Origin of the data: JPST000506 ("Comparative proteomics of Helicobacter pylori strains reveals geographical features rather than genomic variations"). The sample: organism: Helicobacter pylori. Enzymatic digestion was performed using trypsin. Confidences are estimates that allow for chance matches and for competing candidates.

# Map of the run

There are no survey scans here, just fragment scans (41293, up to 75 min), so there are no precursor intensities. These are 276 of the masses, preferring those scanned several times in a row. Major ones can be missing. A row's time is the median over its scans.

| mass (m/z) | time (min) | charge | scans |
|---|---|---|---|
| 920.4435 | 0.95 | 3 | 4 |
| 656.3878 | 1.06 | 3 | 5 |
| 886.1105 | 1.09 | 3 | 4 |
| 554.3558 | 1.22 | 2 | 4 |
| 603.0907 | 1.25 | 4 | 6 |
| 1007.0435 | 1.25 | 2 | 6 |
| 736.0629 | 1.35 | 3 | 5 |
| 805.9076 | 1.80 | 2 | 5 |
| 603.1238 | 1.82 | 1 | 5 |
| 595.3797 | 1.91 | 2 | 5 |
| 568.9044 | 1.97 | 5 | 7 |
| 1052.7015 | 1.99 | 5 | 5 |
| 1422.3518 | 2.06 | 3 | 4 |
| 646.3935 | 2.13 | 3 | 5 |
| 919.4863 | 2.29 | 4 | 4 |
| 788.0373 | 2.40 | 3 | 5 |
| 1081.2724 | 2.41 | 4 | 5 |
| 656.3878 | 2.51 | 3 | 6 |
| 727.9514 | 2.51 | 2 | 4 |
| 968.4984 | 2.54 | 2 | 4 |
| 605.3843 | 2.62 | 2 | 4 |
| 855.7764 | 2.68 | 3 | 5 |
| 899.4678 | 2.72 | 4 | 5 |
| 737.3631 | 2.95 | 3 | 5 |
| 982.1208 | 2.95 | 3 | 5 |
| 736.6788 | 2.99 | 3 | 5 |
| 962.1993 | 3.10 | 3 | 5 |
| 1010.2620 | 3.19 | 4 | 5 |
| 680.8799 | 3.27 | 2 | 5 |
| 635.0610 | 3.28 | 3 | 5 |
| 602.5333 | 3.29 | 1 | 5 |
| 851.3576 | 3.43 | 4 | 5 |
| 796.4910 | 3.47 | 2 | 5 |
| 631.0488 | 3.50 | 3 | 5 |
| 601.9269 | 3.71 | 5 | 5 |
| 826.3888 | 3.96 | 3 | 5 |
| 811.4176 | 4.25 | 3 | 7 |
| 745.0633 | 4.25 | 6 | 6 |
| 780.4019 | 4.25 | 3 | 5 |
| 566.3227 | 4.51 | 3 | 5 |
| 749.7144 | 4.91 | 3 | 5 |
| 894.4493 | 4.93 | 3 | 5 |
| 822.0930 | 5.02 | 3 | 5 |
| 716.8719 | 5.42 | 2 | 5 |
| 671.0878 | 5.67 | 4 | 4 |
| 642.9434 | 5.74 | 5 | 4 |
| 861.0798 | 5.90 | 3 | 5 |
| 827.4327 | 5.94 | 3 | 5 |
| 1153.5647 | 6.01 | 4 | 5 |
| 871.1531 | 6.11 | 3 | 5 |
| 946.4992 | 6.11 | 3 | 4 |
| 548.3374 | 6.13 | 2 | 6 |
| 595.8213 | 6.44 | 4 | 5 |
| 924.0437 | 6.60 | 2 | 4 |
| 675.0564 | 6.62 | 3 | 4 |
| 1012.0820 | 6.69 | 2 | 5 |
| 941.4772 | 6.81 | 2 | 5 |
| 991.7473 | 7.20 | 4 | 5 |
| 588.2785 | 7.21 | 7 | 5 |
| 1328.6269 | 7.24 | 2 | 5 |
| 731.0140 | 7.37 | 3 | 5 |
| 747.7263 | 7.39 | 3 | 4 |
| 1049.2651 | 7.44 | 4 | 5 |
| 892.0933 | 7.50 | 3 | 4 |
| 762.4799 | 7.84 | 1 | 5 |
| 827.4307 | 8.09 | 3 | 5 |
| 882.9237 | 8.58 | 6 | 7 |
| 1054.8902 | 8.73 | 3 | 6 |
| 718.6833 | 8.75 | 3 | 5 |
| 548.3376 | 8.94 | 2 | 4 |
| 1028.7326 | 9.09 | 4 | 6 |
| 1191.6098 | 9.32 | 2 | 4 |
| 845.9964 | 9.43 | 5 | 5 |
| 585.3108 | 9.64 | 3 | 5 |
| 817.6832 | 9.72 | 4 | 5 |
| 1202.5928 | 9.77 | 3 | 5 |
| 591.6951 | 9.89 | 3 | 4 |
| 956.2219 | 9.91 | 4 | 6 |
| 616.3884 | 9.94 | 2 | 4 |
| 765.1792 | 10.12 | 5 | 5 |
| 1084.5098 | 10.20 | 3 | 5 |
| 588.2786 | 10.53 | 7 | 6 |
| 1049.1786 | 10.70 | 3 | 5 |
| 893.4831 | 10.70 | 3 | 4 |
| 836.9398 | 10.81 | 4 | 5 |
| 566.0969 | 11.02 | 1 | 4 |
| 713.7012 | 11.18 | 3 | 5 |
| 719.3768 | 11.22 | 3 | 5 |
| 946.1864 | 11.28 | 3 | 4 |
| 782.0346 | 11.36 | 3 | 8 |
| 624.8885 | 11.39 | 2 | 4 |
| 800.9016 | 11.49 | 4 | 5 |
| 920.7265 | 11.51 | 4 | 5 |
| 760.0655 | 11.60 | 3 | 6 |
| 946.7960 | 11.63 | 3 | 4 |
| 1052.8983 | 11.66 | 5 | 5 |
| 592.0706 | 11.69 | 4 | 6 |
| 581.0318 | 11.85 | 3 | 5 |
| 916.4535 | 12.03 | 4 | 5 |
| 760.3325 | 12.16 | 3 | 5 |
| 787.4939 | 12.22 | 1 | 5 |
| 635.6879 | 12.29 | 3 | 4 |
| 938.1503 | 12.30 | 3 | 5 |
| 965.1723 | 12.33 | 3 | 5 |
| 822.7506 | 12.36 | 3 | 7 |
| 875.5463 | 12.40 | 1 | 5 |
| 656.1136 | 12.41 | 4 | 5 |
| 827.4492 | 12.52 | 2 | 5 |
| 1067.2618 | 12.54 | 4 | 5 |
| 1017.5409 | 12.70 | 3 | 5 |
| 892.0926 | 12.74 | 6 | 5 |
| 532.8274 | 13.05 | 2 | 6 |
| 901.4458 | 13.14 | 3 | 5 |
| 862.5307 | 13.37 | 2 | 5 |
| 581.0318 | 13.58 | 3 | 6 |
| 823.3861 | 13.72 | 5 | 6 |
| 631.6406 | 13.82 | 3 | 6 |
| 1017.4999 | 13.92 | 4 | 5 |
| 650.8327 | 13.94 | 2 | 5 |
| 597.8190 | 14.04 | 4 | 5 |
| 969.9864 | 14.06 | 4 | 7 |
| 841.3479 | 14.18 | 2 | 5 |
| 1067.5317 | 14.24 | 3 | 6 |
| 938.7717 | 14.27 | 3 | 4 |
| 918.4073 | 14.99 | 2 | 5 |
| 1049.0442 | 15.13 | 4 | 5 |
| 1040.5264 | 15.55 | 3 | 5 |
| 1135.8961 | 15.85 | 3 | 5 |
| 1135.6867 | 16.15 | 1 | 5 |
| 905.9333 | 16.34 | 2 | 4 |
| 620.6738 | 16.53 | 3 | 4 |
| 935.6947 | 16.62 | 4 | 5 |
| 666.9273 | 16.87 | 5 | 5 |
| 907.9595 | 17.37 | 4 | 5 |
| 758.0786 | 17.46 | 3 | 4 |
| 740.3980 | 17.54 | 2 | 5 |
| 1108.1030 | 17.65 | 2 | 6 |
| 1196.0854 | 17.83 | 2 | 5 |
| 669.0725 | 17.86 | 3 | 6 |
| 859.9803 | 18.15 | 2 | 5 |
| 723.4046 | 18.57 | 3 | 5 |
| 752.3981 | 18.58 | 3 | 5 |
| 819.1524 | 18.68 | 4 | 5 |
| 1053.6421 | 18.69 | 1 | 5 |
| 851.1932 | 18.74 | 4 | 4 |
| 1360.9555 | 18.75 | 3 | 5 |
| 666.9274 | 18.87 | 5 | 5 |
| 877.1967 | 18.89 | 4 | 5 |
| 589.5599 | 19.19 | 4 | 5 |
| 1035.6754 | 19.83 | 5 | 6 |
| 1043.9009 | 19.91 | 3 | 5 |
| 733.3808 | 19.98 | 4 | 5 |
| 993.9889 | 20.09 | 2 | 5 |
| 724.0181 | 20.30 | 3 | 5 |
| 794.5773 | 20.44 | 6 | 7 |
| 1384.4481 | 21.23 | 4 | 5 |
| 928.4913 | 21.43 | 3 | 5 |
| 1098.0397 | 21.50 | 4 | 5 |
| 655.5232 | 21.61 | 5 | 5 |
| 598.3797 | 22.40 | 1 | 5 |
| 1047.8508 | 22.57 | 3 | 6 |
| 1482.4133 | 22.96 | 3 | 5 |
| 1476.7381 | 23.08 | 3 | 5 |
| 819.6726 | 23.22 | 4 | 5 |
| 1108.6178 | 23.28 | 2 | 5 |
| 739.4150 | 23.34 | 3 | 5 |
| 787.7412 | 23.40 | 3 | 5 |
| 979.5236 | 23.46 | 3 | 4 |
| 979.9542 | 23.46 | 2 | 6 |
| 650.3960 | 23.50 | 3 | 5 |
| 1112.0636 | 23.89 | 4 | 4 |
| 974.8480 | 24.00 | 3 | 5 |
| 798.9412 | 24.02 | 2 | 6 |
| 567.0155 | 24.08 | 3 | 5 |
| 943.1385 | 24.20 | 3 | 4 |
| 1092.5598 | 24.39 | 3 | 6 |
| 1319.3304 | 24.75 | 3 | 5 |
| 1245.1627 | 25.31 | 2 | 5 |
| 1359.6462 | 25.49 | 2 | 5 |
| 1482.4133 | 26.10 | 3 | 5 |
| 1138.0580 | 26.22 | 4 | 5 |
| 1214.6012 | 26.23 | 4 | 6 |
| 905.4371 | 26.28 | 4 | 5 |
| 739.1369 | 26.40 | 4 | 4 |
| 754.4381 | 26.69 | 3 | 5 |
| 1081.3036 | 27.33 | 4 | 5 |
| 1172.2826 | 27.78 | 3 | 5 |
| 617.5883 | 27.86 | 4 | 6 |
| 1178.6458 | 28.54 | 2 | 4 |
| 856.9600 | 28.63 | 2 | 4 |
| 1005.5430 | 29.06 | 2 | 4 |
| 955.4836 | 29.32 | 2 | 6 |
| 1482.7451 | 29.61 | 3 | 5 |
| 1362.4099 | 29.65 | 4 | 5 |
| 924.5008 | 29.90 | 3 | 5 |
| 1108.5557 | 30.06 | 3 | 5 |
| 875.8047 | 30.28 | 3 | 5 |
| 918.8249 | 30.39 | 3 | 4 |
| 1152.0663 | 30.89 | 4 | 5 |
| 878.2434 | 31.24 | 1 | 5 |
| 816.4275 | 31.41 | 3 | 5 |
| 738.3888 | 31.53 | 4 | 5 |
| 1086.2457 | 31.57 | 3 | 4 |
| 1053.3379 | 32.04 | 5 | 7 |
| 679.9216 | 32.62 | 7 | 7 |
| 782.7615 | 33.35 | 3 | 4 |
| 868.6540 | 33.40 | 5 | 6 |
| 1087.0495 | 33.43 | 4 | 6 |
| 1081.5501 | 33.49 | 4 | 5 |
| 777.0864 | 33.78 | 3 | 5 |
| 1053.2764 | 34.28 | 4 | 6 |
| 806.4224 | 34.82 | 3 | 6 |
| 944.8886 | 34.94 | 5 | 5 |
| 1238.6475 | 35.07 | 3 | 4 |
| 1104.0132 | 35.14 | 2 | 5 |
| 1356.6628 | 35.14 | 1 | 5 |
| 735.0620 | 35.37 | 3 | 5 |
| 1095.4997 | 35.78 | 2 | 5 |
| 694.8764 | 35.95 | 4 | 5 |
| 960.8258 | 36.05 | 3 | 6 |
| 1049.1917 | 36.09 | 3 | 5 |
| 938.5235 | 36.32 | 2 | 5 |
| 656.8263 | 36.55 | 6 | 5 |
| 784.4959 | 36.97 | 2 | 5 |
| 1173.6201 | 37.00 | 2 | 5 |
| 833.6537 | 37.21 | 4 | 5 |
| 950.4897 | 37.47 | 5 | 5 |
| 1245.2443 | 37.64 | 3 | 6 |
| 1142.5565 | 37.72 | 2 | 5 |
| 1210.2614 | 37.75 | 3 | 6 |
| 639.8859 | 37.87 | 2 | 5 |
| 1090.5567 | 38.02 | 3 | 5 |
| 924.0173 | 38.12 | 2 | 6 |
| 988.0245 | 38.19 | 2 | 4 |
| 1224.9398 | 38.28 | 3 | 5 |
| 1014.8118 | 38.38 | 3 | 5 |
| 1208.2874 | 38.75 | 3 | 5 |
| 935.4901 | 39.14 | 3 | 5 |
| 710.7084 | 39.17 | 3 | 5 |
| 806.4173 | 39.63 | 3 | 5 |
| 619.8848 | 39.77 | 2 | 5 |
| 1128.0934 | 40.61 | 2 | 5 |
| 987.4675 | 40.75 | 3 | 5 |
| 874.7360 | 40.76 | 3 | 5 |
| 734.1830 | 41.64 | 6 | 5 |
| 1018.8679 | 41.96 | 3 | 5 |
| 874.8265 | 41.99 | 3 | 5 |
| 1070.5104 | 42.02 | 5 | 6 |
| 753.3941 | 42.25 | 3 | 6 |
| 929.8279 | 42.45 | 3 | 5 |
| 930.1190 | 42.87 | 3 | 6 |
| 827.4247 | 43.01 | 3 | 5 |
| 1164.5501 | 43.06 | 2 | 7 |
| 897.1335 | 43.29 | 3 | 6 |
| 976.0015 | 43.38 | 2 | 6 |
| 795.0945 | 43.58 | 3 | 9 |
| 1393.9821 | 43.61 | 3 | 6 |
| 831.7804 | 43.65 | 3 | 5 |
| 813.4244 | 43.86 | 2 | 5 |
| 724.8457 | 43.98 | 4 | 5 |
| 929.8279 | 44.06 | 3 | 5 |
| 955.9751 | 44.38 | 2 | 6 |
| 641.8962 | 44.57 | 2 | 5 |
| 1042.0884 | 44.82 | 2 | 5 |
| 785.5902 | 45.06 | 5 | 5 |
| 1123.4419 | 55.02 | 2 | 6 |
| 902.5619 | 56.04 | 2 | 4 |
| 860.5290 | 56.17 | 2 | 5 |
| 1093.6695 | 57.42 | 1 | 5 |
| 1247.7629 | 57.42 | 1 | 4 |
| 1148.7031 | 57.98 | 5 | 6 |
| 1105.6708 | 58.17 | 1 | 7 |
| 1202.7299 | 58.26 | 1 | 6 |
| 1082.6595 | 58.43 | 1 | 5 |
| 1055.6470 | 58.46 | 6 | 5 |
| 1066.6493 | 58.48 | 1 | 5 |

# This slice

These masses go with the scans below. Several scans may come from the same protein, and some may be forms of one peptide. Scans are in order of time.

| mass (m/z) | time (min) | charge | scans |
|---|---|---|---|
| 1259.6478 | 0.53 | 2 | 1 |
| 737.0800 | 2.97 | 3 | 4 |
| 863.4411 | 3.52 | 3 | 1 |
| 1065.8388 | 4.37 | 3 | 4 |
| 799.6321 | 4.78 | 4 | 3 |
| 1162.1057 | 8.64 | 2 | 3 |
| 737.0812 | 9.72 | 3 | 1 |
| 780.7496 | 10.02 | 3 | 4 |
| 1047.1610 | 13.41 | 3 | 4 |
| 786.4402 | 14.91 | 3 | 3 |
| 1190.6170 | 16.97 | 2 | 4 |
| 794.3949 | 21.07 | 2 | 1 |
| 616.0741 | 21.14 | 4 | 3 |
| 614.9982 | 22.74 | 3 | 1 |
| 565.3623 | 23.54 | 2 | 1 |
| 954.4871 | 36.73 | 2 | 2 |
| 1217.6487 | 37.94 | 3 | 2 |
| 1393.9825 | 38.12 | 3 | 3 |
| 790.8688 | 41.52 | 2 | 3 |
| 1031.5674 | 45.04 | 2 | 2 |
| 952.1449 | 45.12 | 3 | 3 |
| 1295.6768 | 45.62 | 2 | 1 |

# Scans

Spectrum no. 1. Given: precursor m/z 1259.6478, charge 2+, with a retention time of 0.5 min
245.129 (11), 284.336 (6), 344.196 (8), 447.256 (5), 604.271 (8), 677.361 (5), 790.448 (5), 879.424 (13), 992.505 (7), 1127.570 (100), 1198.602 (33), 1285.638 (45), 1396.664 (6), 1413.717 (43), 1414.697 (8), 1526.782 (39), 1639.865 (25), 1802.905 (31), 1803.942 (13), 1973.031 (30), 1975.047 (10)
Best match: SDPFVGLYLLQSAPSEYVYTLR
Posterior probability: 90%
Source protein: PDZ domain-containing protein (B0X69_01190, A0A4Y4X6H2)
Annotated peaks:
1127.570,y9
1198.602,y10
1285.638,y11
1526.782,y13
1639.865,y14
1973.031,y17
879.424,b8
992.505,b9
1396.664,y12-NH3
245.129,int(PF)
344.196,int(PFV)
447.256,int(GLYL)
677.361,int(PFVGLY)

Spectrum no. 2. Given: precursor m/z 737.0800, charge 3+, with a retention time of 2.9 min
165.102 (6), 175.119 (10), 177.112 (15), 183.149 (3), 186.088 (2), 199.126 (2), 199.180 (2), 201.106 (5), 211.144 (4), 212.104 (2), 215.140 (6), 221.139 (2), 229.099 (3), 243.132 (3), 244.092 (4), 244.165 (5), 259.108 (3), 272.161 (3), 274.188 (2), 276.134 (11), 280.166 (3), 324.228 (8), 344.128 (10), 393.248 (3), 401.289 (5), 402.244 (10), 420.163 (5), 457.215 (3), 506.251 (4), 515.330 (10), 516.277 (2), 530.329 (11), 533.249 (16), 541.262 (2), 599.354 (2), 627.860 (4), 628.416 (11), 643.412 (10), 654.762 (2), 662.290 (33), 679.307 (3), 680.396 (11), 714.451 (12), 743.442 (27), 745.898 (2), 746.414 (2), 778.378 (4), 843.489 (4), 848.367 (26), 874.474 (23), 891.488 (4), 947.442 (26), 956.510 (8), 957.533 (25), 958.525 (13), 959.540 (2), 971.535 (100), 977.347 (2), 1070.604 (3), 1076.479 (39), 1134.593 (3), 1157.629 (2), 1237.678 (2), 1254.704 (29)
Best match: FQPILLNEPSINEALQ(+0.98)ILR
Posterior probability: 99%
Source protein: Chaperone protein ClpB (clpB, P71404)
Annotated peaks:
175.119,y1
401.289,y3
530.329,y4
643.412,y5
714.451,y6
843.489,y7
957.533,y8
1254.704,y11
627.860,y11^2
276.134,b2
599.354,b5
1237.678,y11-NH3
259.108,b2-NH3
324.228,int(PIL)
541.262,int(PSINE)
680.396,int(PILLNE)

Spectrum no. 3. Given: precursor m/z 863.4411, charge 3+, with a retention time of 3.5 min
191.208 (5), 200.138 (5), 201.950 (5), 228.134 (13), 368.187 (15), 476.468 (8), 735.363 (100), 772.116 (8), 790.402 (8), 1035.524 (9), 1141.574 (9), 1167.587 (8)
Best match: QVISYAQDIFNLFNSIPAEQYK
Posterior probability: 60%
Source protein: a variant or close relative of Sialic acid-binding adhesin (sabA, A5LGD5), if the peptide is right
Annotated peaks:
735.363,y6
368.187,y6^2
228.134,b2
790.402,b7
200.138,a2

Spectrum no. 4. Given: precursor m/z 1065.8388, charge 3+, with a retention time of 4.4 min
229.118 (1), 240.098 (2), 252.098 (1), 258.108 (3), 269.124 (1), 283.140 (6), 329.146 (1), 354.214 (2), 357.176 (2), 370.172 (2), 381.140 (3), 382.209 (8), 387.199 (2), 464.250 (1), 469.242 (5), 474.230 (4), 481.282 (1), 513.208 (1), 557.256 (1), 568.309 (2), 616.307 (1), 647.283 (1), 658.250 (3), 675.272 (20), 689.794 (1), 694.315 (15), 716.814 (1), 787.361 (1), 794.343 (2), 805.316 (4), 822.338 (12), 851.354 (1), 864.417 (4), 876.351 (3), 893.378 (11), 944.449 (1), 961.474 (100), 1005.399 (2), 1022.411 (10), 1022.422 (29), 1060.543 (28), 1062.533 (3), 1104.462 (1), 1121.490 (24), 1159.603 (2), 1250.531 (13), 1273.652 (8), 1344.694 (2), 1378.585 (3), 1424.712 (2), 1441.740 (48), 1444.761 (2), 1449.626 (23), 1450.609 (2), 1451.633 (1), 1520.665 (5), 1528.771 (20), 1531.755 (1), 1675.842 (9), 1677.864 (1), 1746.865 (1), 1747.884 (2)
Best match: (+57.02)-NPENYFAEVEQAAFSPANVVPGIGYSPDR
Posterior probability: 65%
Source protein: Catalase (katA, P77872), if the peptide is right
Annotated peaks:
387.199,y3
474.230,y4
694.315,y6
864.417,y8
961.474,y9
1060.543,y10
1159.603,y11
1273.652,y12
1344.694,y13
1441.740,y14
1528.771,y15
1675.842,y16
1746.865,y17
269.124,b2
675.272,b5
822.338,b6
893.378,b7
1022.422,b8
1121.490,b9
1250.531,b10
1378.585,b11
1449.626,b12
1520.665,b13
944.449,y9-NH3
1424.712,y14-NH3
252.098,b2-NH3
381.140,b3-NH3
658.250,b5-NH3
805.316,b6-NH3
876.351,b7-NH3
1005.399,b8-NH3
1104.462,b9-NH3
370.172,a3
647.283,a5
794.343,a6
229.118,int(EV)
240.098,int(EQ-H2O)
258.108,int(EQ)
283.140,int(PAN)
329.146,int(EQA)
357.176,int(VEQ)
382.209,int(PANV)

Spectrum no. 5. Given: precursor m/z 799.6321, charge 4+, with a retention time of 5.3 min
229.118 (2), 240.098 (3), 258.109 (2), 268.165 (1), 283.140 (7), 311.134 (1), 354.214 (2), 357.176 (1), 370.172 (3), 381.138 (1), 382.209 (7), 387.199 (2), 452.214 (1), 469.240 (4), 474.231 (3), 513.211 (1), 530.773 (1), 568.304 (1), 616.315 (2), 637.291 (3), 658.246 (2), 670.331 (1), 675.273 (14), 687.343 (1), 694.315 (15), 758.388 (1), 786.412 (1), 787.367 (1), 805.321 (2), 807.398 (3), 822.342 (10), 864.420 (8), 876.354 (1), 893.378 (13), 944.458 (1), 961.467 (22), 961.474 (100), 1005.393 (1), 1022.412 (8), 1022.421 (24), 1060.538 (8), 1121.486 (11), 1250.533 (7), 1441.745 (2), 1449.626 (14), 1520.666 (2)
Best match: (+57.02)-NPENYFAEVEQAAFSPANVVPGIGYSPDR
Posterior probability: 65%
Lower-ranked matches: NPE(+57.02)NYFAEVEQAAFSPANVVPGIGYSPDR (prob. 5%)
These differ only in where the modification sits.
Source protein: Catalase (katA, P77872), if the peptide is right
Annotated peaks for the first candidate:
387.199,y3
474.231,y4
637.291,y5
694.315,y6
807.398,y7
864.420,y8
961.474,y9
1060.538,y10
530.773,y10^2
1441.745,y14
675.273,b5
822.342,b6
893.378,b7
1022.421,b8
1121.486,b9
1250.533,b10
1449.626,b12
1520.666,b13
381.138,b3-NH3
658.246,b5-NH3
805.321,b6-NH3
876.354,b7-NH3
1005.393,b8-NH3
370.172,a3
229.118,int(EV)
240.098,int(EQ-H2O)
258.109,int(EQ)
268.165,int(PGI)
283.140,int(PAN)
357.176,int(VEQ)
382.209,int(PANV)

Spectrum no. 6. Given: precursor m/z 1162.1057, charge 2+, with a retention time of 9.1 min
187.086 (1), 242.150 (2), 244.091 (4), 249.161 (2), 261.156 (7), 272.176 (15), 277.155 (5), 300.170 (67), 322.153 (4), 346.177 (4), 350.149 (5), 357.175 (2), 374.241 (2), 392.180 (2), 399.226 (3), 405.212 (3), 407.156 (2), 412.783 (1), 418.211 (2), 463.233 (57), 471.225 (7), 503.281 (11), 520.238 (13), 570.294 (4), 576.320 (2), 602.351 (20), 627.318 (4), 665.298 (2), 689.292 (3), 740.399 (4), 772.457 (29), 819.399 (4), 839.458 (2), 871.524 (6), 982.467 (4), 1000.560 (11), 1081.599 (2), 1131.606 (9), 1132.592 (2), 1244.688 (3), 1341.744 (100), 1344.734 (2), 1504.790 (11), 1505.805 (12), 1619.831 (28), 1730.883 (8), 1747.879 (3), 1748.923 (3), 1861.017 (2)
Best match: IWYLQDYPLMEVGIVELNK
Posterior probability: 99%
Source protein: Catalase (katA, P77872)
Annotated peaks:
261.156,y2
374.241,y3
503.281,y4
602.351,y5
772.457,y7
871.524,y8
1000.560,y9
1131.606,y10
1244.688,y11
1341.744,y12
1504.790,y13
1619.831,y14
1747.879,y15
300.170,b2
463.233,b3
576.320,b4
819.399,b6
982.467,b7
1730.883,y15-NH3
272.176,a2
242.150,int(LQ)
244.091,int(QD)
249.161,int(YL-CO)
277.155,int(YL)
322.153,int(WY-CO)
350.149,int(WY)
357.175,int(LQD)
399.226,int(EVGI)
405.212,int(YLQ)
407.156,int(QDY)
471.225,int(PLME)
520.238,int(YLQD)
570.294,int(PLMEV)
627.318,int(PLMEVG)
1505.805,y13 isotope

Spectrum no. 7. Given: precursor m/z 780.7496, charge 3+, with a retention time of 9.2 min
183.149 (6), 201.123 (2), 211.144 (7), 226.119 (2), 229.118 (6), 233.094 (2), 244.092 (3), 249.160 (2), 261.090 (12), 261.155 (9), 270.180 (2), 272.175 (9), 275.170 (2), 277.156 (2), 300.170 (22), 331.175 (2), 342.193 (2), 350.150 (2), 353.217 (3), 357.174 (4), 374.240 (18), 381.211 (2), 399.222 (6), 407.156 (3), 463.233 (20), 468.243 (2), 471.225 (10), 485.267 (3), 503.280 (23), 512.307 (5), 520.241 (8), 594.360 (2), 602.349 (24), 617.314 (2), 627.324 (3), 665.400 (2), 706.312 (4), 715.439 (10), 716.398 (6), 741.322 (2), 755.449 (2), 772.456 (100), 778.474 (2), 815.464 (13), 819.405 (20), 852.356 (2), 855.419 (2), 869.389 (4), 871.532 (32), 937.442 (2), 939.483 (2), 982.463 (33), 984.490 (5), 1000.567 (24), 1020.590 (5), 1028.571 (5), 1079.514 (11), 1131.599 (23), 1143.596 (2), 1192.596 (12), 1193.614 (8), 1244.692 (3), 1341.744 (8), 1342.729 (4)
Best match: IWYLKDYPLM(+15.99)EVGIVELNK isolated at M+1
Posterior probability: 65%
Lower-ranked matches: IWYLKDYP(+15.99)LMEVGIVELNK isolated at M+1 (prob. 30%)
These differ only in where the modification sits.
Source protein: a variant or close relative of Catalase (katA, P77872)
Annotated peaks for the first candidate:
261.155,y2
374.240,y3
503.280,y4
602.349,y5
715.439,y6
772.456,y7
871.532,y8
1000.567,y9
300.170,b2
463.233,b3
485.267,y4-H2O
272.175,a2
183.149,int(PL-CO)
201.123,int(EV-CO)
211.144,int(PL)
229.118,int(EV)
249.160,int(YL-CO)
270.180,int(VGI)
277.156,int(YL)
350.150,int(WY)
357.174,int(ELN)
399.222,int(EVGI)

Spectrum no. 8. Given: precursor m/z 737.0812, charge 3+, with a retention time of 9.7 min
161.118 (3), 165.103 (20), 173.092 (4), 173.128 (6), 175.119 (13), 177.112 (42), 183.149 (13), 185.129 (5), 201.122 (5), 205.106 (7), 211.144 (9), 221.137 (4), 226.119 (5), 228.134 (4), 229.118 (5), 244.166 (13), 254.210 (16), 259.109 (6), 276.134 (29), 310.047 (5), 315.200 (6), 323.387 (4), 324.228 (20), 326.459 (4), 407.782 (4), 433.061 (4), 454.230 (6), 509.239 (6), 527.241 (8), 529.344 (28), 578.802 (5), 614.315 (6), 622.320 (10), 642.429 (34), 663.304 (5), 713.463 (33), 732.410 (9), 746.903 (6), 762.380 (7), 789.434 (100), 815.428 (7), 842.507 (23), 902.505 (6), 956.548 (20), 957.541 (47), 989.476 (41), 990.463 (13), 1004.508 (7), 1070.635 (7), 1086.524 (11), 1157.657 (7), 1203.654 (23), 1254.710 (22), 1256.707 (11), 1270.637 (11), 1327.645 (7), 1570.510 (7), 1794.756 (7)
The same precursor as scan 2, but 7 min later. A modification may sit on another residue here, which would move the fragments between the two sites. The peaks in common include that scan's b2, y1, y8 and y11.
Best match: FQPILLNEPSIN(+0.98)EALQILR
Posterior probability: 98%
Source protein: Chaperone protein ClpB (clpB, P71404)
Annotated peaks:
175.119,y1
529.344,y4
642.429,y5
713.463,y6
842.507,y7
957.541,y8
1070.635,y9
1157.657,y10
1254.710,y11
276.134,b2
259.109,b2-NH3
324.228,int(PIL)
454.230,int(LNEP)

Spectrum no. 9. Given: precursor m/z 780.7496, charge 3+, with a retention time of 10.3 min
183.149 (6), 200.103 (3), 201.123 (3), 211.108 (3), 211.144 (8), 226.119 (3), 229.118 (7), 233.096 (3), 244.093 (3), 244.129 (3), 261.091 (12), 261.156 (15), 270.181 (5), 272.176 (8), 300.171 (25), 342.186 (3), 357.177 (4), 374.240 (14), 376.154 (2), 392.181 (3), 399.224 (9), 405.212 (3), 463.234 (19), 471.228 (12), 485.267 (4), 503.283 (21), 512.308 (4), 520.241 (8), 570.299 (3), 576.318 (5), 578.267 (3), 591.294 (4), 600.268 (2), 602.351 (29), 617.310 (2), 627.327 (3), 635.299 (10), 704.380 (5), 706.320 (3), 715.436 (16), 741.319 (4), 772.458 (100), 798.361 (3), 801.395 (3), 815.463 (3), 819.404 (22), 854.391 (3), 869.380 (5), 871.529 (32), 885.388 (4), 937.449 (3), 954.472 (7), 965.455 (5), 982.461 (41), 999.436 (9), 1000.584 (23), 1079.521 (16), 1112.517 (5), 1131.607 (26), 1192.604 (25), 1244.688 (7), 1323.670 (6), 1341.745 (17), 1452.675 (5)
Best match: IWYLKDYPLM(+15.99)EVGIVELNK isolated at M+1
Posterior probability: 50%
Lower-ranked matches: IWYLKDYP(+15.99)LMEVGIVELNK isolated at M+1 (prob. 45%)
These differ only in where the modification sits.
Source protein: a variant or close relative of Catalase (katA, P77872)
Annotated peaks for the first candidate:
261.156,y2
374.240,y3
503.283,y4
602.351,y5
715.436,y6
772.458,y7
871.529,y8
300.171,b2
463.234,b3
576.318,b4
244.129,y2-NH3
485.267,y4-H2O
272.176,a2
183.149,int(PL-CO)
201.123,int(EV-CO)
211.108,int(EV-H2O)
211.144,int(PL)
229.118,int(EV)
270.181,int(VGI)
357.177,int(ELN)
376.154,int(M(+15.99)EV)
399.224,int(EVGI)

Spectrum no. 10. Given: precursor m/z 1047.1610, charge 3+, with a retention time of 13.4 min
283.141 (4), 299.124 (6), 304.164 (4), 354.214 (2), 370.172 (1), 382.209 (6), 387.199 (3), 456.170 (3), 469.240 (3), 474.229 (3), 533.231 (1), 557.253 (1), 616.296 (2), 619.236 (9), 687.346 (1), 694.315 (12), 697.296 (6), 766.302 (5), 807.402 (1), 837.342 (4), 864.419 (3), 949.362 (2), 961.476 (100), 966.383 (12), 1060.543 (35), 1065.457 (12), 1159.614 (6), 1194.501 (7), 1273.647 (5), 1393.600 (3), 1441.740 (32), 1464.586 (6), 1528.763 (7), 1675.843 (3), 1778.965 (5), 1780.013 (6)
Best match: NPEN(+0.98)YFAEVEQAAFSPANVVPGIGYSPDR
Posterior probability: 50%
Lower-ranked matches: N(+0.98)PENYFAEVEQAAFSPANVVPGIGYSPDR (prob. 50%)
These differ only in where the modification sits.
Source protein: Catalase (katA, P77872)
Annotated peaks for the first candidate:
387.199,y3
474.229,y4
694.315,y6
807.402,y7
864.419,y8
961.476,y9
1060.543,y10
1159.614,y11
1273.647,y12
1441.740,y14
1528.763,y15
1675.843,y16
456.170,b4
619.236,b5
766.302,b6
837.342,b7
966.383,b8
1065.457,b9
1194.501,b10
1393.600,b12
370.172,y3-NH3
949.362,b8-NH3
283.141,int(PAN)
382.209,int(PANV)

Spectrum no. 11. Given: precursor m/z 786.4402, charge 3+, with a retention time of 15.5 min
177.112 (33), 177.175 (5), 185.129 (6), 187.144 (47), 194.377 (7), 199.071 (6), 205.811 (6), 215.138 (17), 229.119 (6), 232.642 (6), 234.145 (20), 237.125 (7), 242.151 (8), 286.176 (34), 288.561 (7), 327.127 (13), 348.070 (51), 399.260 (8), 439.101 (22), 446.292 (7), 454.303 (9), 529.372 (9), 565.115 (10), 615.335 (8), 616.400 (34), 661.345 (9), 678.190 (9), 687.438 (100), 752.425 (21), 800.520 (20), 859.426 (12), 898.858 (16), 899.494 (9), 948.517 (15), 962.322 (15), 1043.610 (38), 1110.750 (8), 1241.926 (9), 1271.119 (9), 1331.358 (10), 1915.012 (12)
Best match: KIAPNDLFSQSIDQIAGLLVSK
Posterior probability: 90%
Source protein: Flagellum site-determining protein YlxH (ylxH, O25678)
Annotated peaks:
234.145,y2
446.292,y4
616.400,y6
687.438,y7
800.520,y8
1043.610,y10
752.425,b7
899.494,b8
215.138,y4-NH3^2
242.151,int(IAG)
327.127,int(PND)

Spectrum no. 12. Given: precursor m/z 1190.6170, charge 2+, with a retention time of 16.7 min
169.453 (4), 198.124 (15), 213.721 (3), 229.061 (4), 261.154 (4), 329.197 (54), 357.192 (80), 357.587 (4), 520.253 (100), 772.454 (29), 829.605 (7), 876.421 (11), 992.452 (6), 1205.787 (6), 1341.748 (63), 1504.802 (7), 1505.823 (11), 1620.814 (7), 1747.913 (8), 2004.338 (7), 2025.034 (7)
Best match: (+57.02)-IWYLQDYPLMEVGIVELNK
Posterior probability: 40%
Source protein: Catalase (katA, P77872), if the peptide is right
Annotated peaks:
261.154,y2
772.454,y7
1341.748,y12
1504.802,y13
357.192,b2
520.253,b3
876.421,b6
329.197,a2

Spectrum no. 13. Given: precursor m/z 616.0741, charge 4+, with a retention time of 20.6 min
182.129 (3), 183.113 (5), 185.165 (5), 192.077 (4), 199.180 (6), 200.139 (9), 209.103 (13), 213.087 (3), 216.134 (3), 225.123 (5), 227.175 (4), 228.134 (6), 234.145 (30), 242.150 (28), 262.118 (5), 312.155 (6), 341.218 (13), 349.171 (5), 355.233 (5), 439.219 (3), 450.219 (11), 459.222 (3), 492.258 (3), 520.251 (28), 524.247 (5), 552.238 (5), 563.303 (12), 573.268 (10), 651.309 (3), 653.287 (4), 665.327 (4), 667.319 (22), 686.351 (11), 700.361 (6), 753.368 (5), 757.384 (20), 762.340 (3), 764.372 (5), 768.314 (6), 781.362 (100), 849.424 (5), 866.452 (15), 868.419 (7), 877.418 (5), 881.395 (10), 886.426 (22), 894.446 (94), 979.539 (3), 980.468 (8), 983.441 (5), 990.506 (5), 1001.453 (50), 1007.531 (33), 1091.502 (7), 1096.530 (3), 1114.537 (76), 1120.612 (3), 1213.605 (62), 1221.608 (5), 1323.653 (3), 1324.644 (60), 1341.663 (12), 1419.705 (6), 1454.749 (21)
Best match: AHPDVFNLLLQVLDEGHLTDSK
Posterior probability: 99%
Source protein: Chaperone protein ClpB (clpB, P71404)
Annotated peaks:
234.145,y2
349.171,y3
450.219,y4
563.303,y5
700.361,y6
757.384,y7
886.426,y8
1001.453,y9
1114.537,y10
1213.605,y11
1341.663,y12
1454.749,y13
209.103,b2
520.251,b5
667.319,b6
781.362,b7
894.446,b8
1007.531,b9
1120.612,b10
216.134,y2-H2O
868.419,y8-H2O
983.441,y9-H2O
1096.530,y10-H2O
1323.653,y12-H2O
1324.644,y12-NH3
877.418,b8-NH3
990.506,b9-NH3
492.258,a5
753.368,a7
866.452,a8
979.539,a9
199.180,int(LL-CO)
200.139,int(NL-CO)
213.087,int(PD)
227.175,int(LL)
228.134,int(NL)
242.150,int(LQ)
262.118,int(FN)
312.155,int(PDV)
341.218,int(NLL)
355.233,int(LLQ)
459.222,int(PDVF)
573.268,int(PDVFN)
686.351,int(PDVFNL)

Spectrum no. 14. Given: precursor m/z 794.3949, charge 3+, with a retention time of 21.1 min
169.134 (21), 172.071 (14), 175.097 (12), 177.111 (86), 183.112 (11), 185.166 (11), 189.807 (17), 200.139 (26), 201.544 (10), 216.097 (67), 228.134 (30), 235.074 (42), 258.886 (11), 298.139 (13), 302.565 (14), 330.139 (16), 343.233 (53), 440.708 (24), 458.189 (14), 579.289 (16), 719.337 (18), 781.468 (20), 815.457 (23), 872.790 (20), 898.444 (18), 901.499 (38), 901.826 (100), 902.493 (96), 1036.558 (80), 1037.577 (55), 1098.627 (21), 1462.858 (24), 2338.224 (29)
Best match: none found

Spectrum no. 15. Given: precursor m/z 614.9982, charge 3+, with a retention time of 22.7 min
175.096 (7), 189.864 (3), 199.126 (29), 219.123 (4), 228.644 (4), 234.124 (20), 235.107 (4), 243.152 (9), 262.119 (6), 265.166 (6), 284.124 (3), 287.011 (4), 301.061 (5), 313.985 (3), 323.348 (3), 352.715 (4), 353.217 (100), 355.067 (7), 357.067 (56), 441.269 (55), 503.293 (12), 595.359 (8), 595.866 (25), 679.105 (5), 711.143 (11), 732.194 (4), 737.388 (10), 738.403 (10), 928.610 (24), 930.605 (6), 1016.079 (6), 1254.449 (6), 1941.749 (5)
Best match: YAISVMNTLLAYLNTR
Posterior probability: 60%
Source protein: IS701 family transposase (BIZ48_03930, A0A1Q9J9N5), if the peptide is right
Annotated peaks:
503.293,y4
737.388,y6
235.107,b2

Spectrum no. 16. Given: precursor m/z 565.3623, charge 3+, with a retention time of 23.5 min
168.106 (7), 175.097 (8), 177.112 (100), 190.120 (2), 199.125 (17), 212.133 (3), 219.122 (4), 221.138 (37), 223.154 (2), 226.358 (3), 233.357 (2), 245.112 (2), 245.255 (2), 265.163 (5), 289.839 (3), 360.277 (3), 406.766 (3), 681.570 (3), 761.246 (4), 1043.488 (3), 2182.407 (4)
Best match: no peptide assigned

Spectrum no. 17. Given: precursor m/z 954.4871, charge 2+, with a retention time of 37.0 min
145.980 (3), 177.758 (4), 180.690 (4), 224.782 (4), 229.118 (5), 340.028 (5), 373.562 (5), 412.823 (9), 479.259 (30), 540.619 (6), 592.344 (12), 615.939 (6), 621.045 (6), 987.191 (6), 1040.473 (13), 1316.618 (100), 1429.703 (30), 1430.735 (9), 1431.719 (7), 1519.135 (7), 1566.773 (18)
Best match: DLLHLYLQEFEANFR
Posterior probability: 90%
Source protein: Exonuclease (HGK51_01825, A0ABD7CBT4)
Annotated peaks:
1040.473,y8
1316.618,y10
1429.703,y11
1566.773,y12
229.118,b2
479.259,b4
592.344,b5

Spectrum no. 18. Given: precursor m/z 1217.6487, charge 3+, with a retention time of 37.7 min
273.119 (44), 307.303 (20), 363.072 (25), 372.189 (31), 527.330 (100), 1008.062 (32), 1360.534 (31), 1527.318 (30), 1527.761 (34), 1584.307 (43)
Best match: SANVILFIDEIHTIVGAGASEGGM(+15.99)DAANILKPALAR
Posterior probability: 60%
Source protein: Chaperone protein ClpB (clpB, P71404), if the peptide is right
Annotated peaks:
527.330,y5
1527.318,y30^2
273.119,b3
372.189,b4

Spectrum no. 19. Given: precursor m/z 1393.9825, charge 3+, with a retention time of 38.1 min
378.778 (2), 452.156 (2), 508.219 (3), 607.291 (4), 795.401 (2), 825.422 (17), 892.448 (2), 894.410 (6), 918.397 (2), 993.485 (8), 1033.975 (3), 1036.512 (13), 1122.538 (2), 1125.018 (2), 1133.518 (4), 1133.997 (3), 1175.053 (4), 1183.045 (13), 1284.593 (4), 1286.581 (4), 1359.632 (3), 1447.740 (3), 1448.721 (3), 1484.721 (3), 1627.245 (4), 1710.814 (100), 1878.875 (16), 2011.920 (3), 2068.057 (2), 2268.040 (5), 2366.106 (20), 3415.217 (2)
Best match: RDPQTNLPNHDM(+15.99)VWDFWSNVPESLYQVTWVMSDR isolated at M+1
Posterior probability: 85%
Source protein: Catalase (katA, P77872)
Annotated peaks:
508.219,y4
607.291,y5
894.410,y7
993.485,y8
1284.593,y10
1484.721,y12
1710.814,y14
2011.920,y33^2
825.422,b7
1036.512,b9
918.397,b15^2

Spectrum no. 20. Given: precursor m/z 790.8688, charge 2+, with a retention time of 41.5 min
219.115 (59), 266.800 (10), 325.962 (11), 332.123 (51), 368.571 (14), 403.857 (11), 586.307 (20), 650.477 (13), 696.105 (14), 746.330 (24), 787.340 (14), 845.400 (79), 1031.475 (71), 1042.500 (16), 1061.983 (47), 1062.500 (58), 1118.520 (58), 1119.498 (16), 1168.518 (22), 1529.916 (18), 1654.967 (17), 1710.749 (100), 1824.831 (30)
Best match: DSFISSVMGFFSEK
Posterior probability: 60%
Source protein: Uncharacterized protein (HK440_02580, A0AAE7AQD5), if the peptide is right
Annotated peaks:
845.400,y7
1031.475,y9
1118.520,y10
332.123,b3-H2O

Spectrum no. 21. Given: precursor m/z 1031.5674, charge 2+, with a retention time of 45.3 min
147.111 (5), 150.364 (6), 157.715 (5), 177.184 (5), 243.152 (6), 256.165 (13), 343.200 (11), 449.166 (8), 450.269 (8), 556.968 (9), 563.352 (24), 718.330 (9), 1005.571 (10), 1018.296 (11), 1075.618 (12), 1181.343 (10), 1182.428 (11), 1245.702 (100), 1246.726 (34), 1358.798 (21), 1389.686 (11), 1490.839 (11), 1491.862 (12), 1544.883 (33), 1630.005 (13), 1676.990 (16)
Best match: VGVFDADIGLANLDVIFGVK
Posterior probability: 90%
Source protein: Flagellum site-determining protein YlxH (ylxH, O25678)
Annotated peaks:
147.111,y1
450.269,y4
563.352,y5
1075.618,y10
1245.702,y12
1358.798,y13
1544.883,y15
256.165,b3
449.166,int(FDAD)

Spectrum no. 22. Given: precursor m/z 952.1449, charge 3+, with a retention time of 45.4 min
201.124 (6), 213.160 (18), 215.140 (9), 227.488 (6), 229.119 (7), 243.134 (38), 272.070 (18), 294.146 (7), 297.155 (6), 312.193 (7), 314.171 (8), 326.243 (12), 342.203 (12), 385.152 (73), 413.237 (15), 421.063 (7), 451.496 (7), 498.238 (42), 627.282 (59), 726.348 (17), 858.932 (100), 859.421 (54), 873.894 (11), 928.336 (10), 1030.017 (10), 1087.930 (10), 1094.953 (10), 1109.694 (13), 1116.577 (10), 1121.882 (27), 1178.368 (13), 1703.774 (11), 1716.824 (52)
Best match: (-17.03)-QC(+57.02)LLEVAELVPITLHLSC(+57.02)DQYNQK
Posterior probability: 90%
Source protein: Exonuclease (HGK51_01825, A0ABD7CBT4)
Annotated peaks:
1716.824,y14
858.932,y14^2
272.070,b2
385.152,b3
498.238,b4
627.282,b5
726.348,b6
201.124,int(LS)
213.160,int(LV)
215.140,int(IT)
229.119,int(EV)
243.134,int(LE)
312.193,int(PIT)
314.171,int(AEL)
342.203,int(LEV)
413.237,int(LEVA)

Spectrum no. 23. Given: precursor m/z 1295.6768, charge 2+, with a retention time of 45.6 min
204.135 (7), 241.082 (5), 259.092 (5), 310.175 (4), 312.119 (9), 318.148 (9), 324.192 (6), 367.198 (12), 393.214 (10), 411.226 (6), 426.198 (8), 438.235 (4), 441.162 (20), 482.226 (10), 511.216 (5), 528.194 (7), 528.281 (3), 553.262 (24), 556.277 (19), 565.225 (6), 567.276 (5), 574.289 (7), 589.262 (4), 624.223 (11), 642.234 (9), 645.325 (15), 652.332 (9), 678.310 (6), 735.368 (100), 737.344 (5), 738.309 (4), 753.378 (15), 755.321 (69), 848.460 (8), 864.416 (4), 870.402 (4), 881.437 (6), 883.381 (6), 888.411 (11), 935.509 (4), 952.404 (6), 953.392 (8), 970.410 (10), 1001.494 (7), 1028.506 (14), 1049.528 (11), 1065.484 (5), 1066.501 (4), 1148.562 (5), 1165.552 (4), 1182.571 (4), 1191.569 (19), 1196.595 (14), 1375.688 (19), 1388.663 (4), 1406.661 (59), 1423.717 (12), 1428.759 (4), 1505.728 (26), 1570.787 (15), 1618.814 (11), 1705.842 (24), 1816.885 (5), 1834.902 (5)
Best match: QVISYAKDIFNLFNSIPAEQYK isolated at M+2
Posterior probability: 90%
Source protein: Sialic acid-binding adhesin (sabA, A5LGD5)
Annotated peaks:
310.175,y2
438.235,y3
567.276,y4
735.368,y6
848.460,y7
1049.528,y9
1196.595,y10
1423.717,y12
1570.787,y13
324.192,b3-NH3
411.226,b4-NH3
574.289,b5-NH3
645.325,b6-NH3
426.198,int(PAEQ)
589.262,int(PAEQY)

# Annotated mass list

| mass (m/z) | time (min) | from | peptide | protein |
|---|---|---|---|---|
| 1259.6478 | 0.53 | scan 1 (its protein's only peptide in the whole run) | SDPFVGLYLLQSAPSEYVYTLR | PDZ domain-containing protein (A0A4Y4X6H2) (rests on one peptide) |
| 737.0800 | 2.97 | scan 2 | FQPILLNEPSINEALQ(+0.98)ILR | clpB |
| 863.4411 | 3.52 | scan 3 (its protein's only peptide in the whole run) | QVISYAQDIFNLFNSIPAEQYK (uncertain) | a variant or close relative of sabA, if the peptide is right (rests on one peptide) |
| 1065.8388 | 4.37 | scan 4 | (+57.02)-NPENYFAEVEQAAFSPANVVPGIGYSPDR (uncertain) | katA, if the peptide is right |
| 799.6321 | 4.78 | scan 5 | (+57.02)-NPENYFAEVEQAAFSPANVVPGIGYSPDR (uncertain) | katA, if the peptide is right |
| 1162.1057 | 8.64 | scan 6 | IWYLQDYPLMEVGIVELNK | katA |
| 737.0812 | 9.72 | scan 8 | FQPILLNEPSIN(+0.98)EALQILR | clpB |
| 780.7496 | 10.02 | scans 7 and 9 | IWYLKDYPLM(+15.99)EVGIVELNK isolated at M+1 (site uncertain) | a variant or close relative of katA |
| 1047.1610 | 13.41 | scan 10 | NPEN(+0.98)YFAEVEQAAFSPANVVPGIGYSPDR (site uncertain) | katA |
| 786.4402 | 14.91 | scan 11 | KIAPNDLFSQSIDQIAGLLVSK | ylxH |
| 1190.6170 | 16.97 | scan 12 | (+57.02)-IWYLQDYPLMEVGIVELNK (only a guess) | katA, if the peptide is right |
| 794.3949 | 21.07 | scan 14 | unlabelled | - |
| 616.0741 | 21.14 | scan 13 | AHPDVFNLLLQVLDEGHLTDSK | clpB |
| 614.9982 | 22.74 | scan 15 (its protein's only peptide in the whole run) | YAISVMNTLLAYLNTR (uncertain) | IS701 family transposase (A0A1Q9J9N5), if the peptide is right (rests on one peptide) |
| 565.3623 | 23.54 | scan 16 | unlabelled | - |
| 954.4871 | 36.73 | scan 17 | DLLHLYLQEFEANFR | Exonuclease (A0ABD7CBT4) |
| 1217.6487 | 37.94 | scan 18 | SANVILFIDEIHTIVGAGASEGGM(+15.99)DAANILKPALAR (uncertain) | clpB, if the peptide is right |
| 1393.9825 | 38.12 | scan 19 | RDPQTNLPNHDM(+15.99)VWDFWSNVPESLYQVTWVMSDR isolated at M+1 | katA |
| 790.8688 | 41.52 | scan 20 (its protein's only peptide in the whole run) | DSFISSVMGFFSEK (uncertain) | Uncharacterized protein (A0AAE7AQD5), if the peptide is right (rests on one peptide) |
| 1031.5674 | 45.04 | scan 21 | VGVFDADIGLANLDVIFGVK | ylxH |
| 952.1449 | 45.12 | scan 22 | (-17.03)-QC(+57.02)LLEVAELVPITLHLSC(+57.02)DQYNQK | Exonuclease (A0ABD7CBT4) |
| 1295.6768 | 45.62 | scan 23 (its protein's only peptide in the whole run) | QVISYAKDIFNLFNSIPAEQYK isolated at M+2 | sabA (rests on one peptide) |

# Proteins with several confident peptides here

- Scans 2, 8 and 13: 2 peptides of Chaperone protein ClpB (clpB, P71404). These scans cover residues 330-348 and 682-703 of its 856 residues. Scan 18 may belong here too.
- Scans 6, 7, 9, 10 and 19: 4 peptides of Catalase (katA, P77872) or of its close relatives. Scans 4, 5 and 12 may belong here too.
- Scans 11 and 21: 2 peptides of Flagellum site-determining protein YlxH (ylxH, O25678). These scans cover residues 59-78 and 248-269 of its 294 residues.
- Scans 17 and 22: 2 peptides of Exonuclease (HGK51_01825, A0ABD7CBT4). These scans cover residues 185-208 and 381-395 of its 778 residues.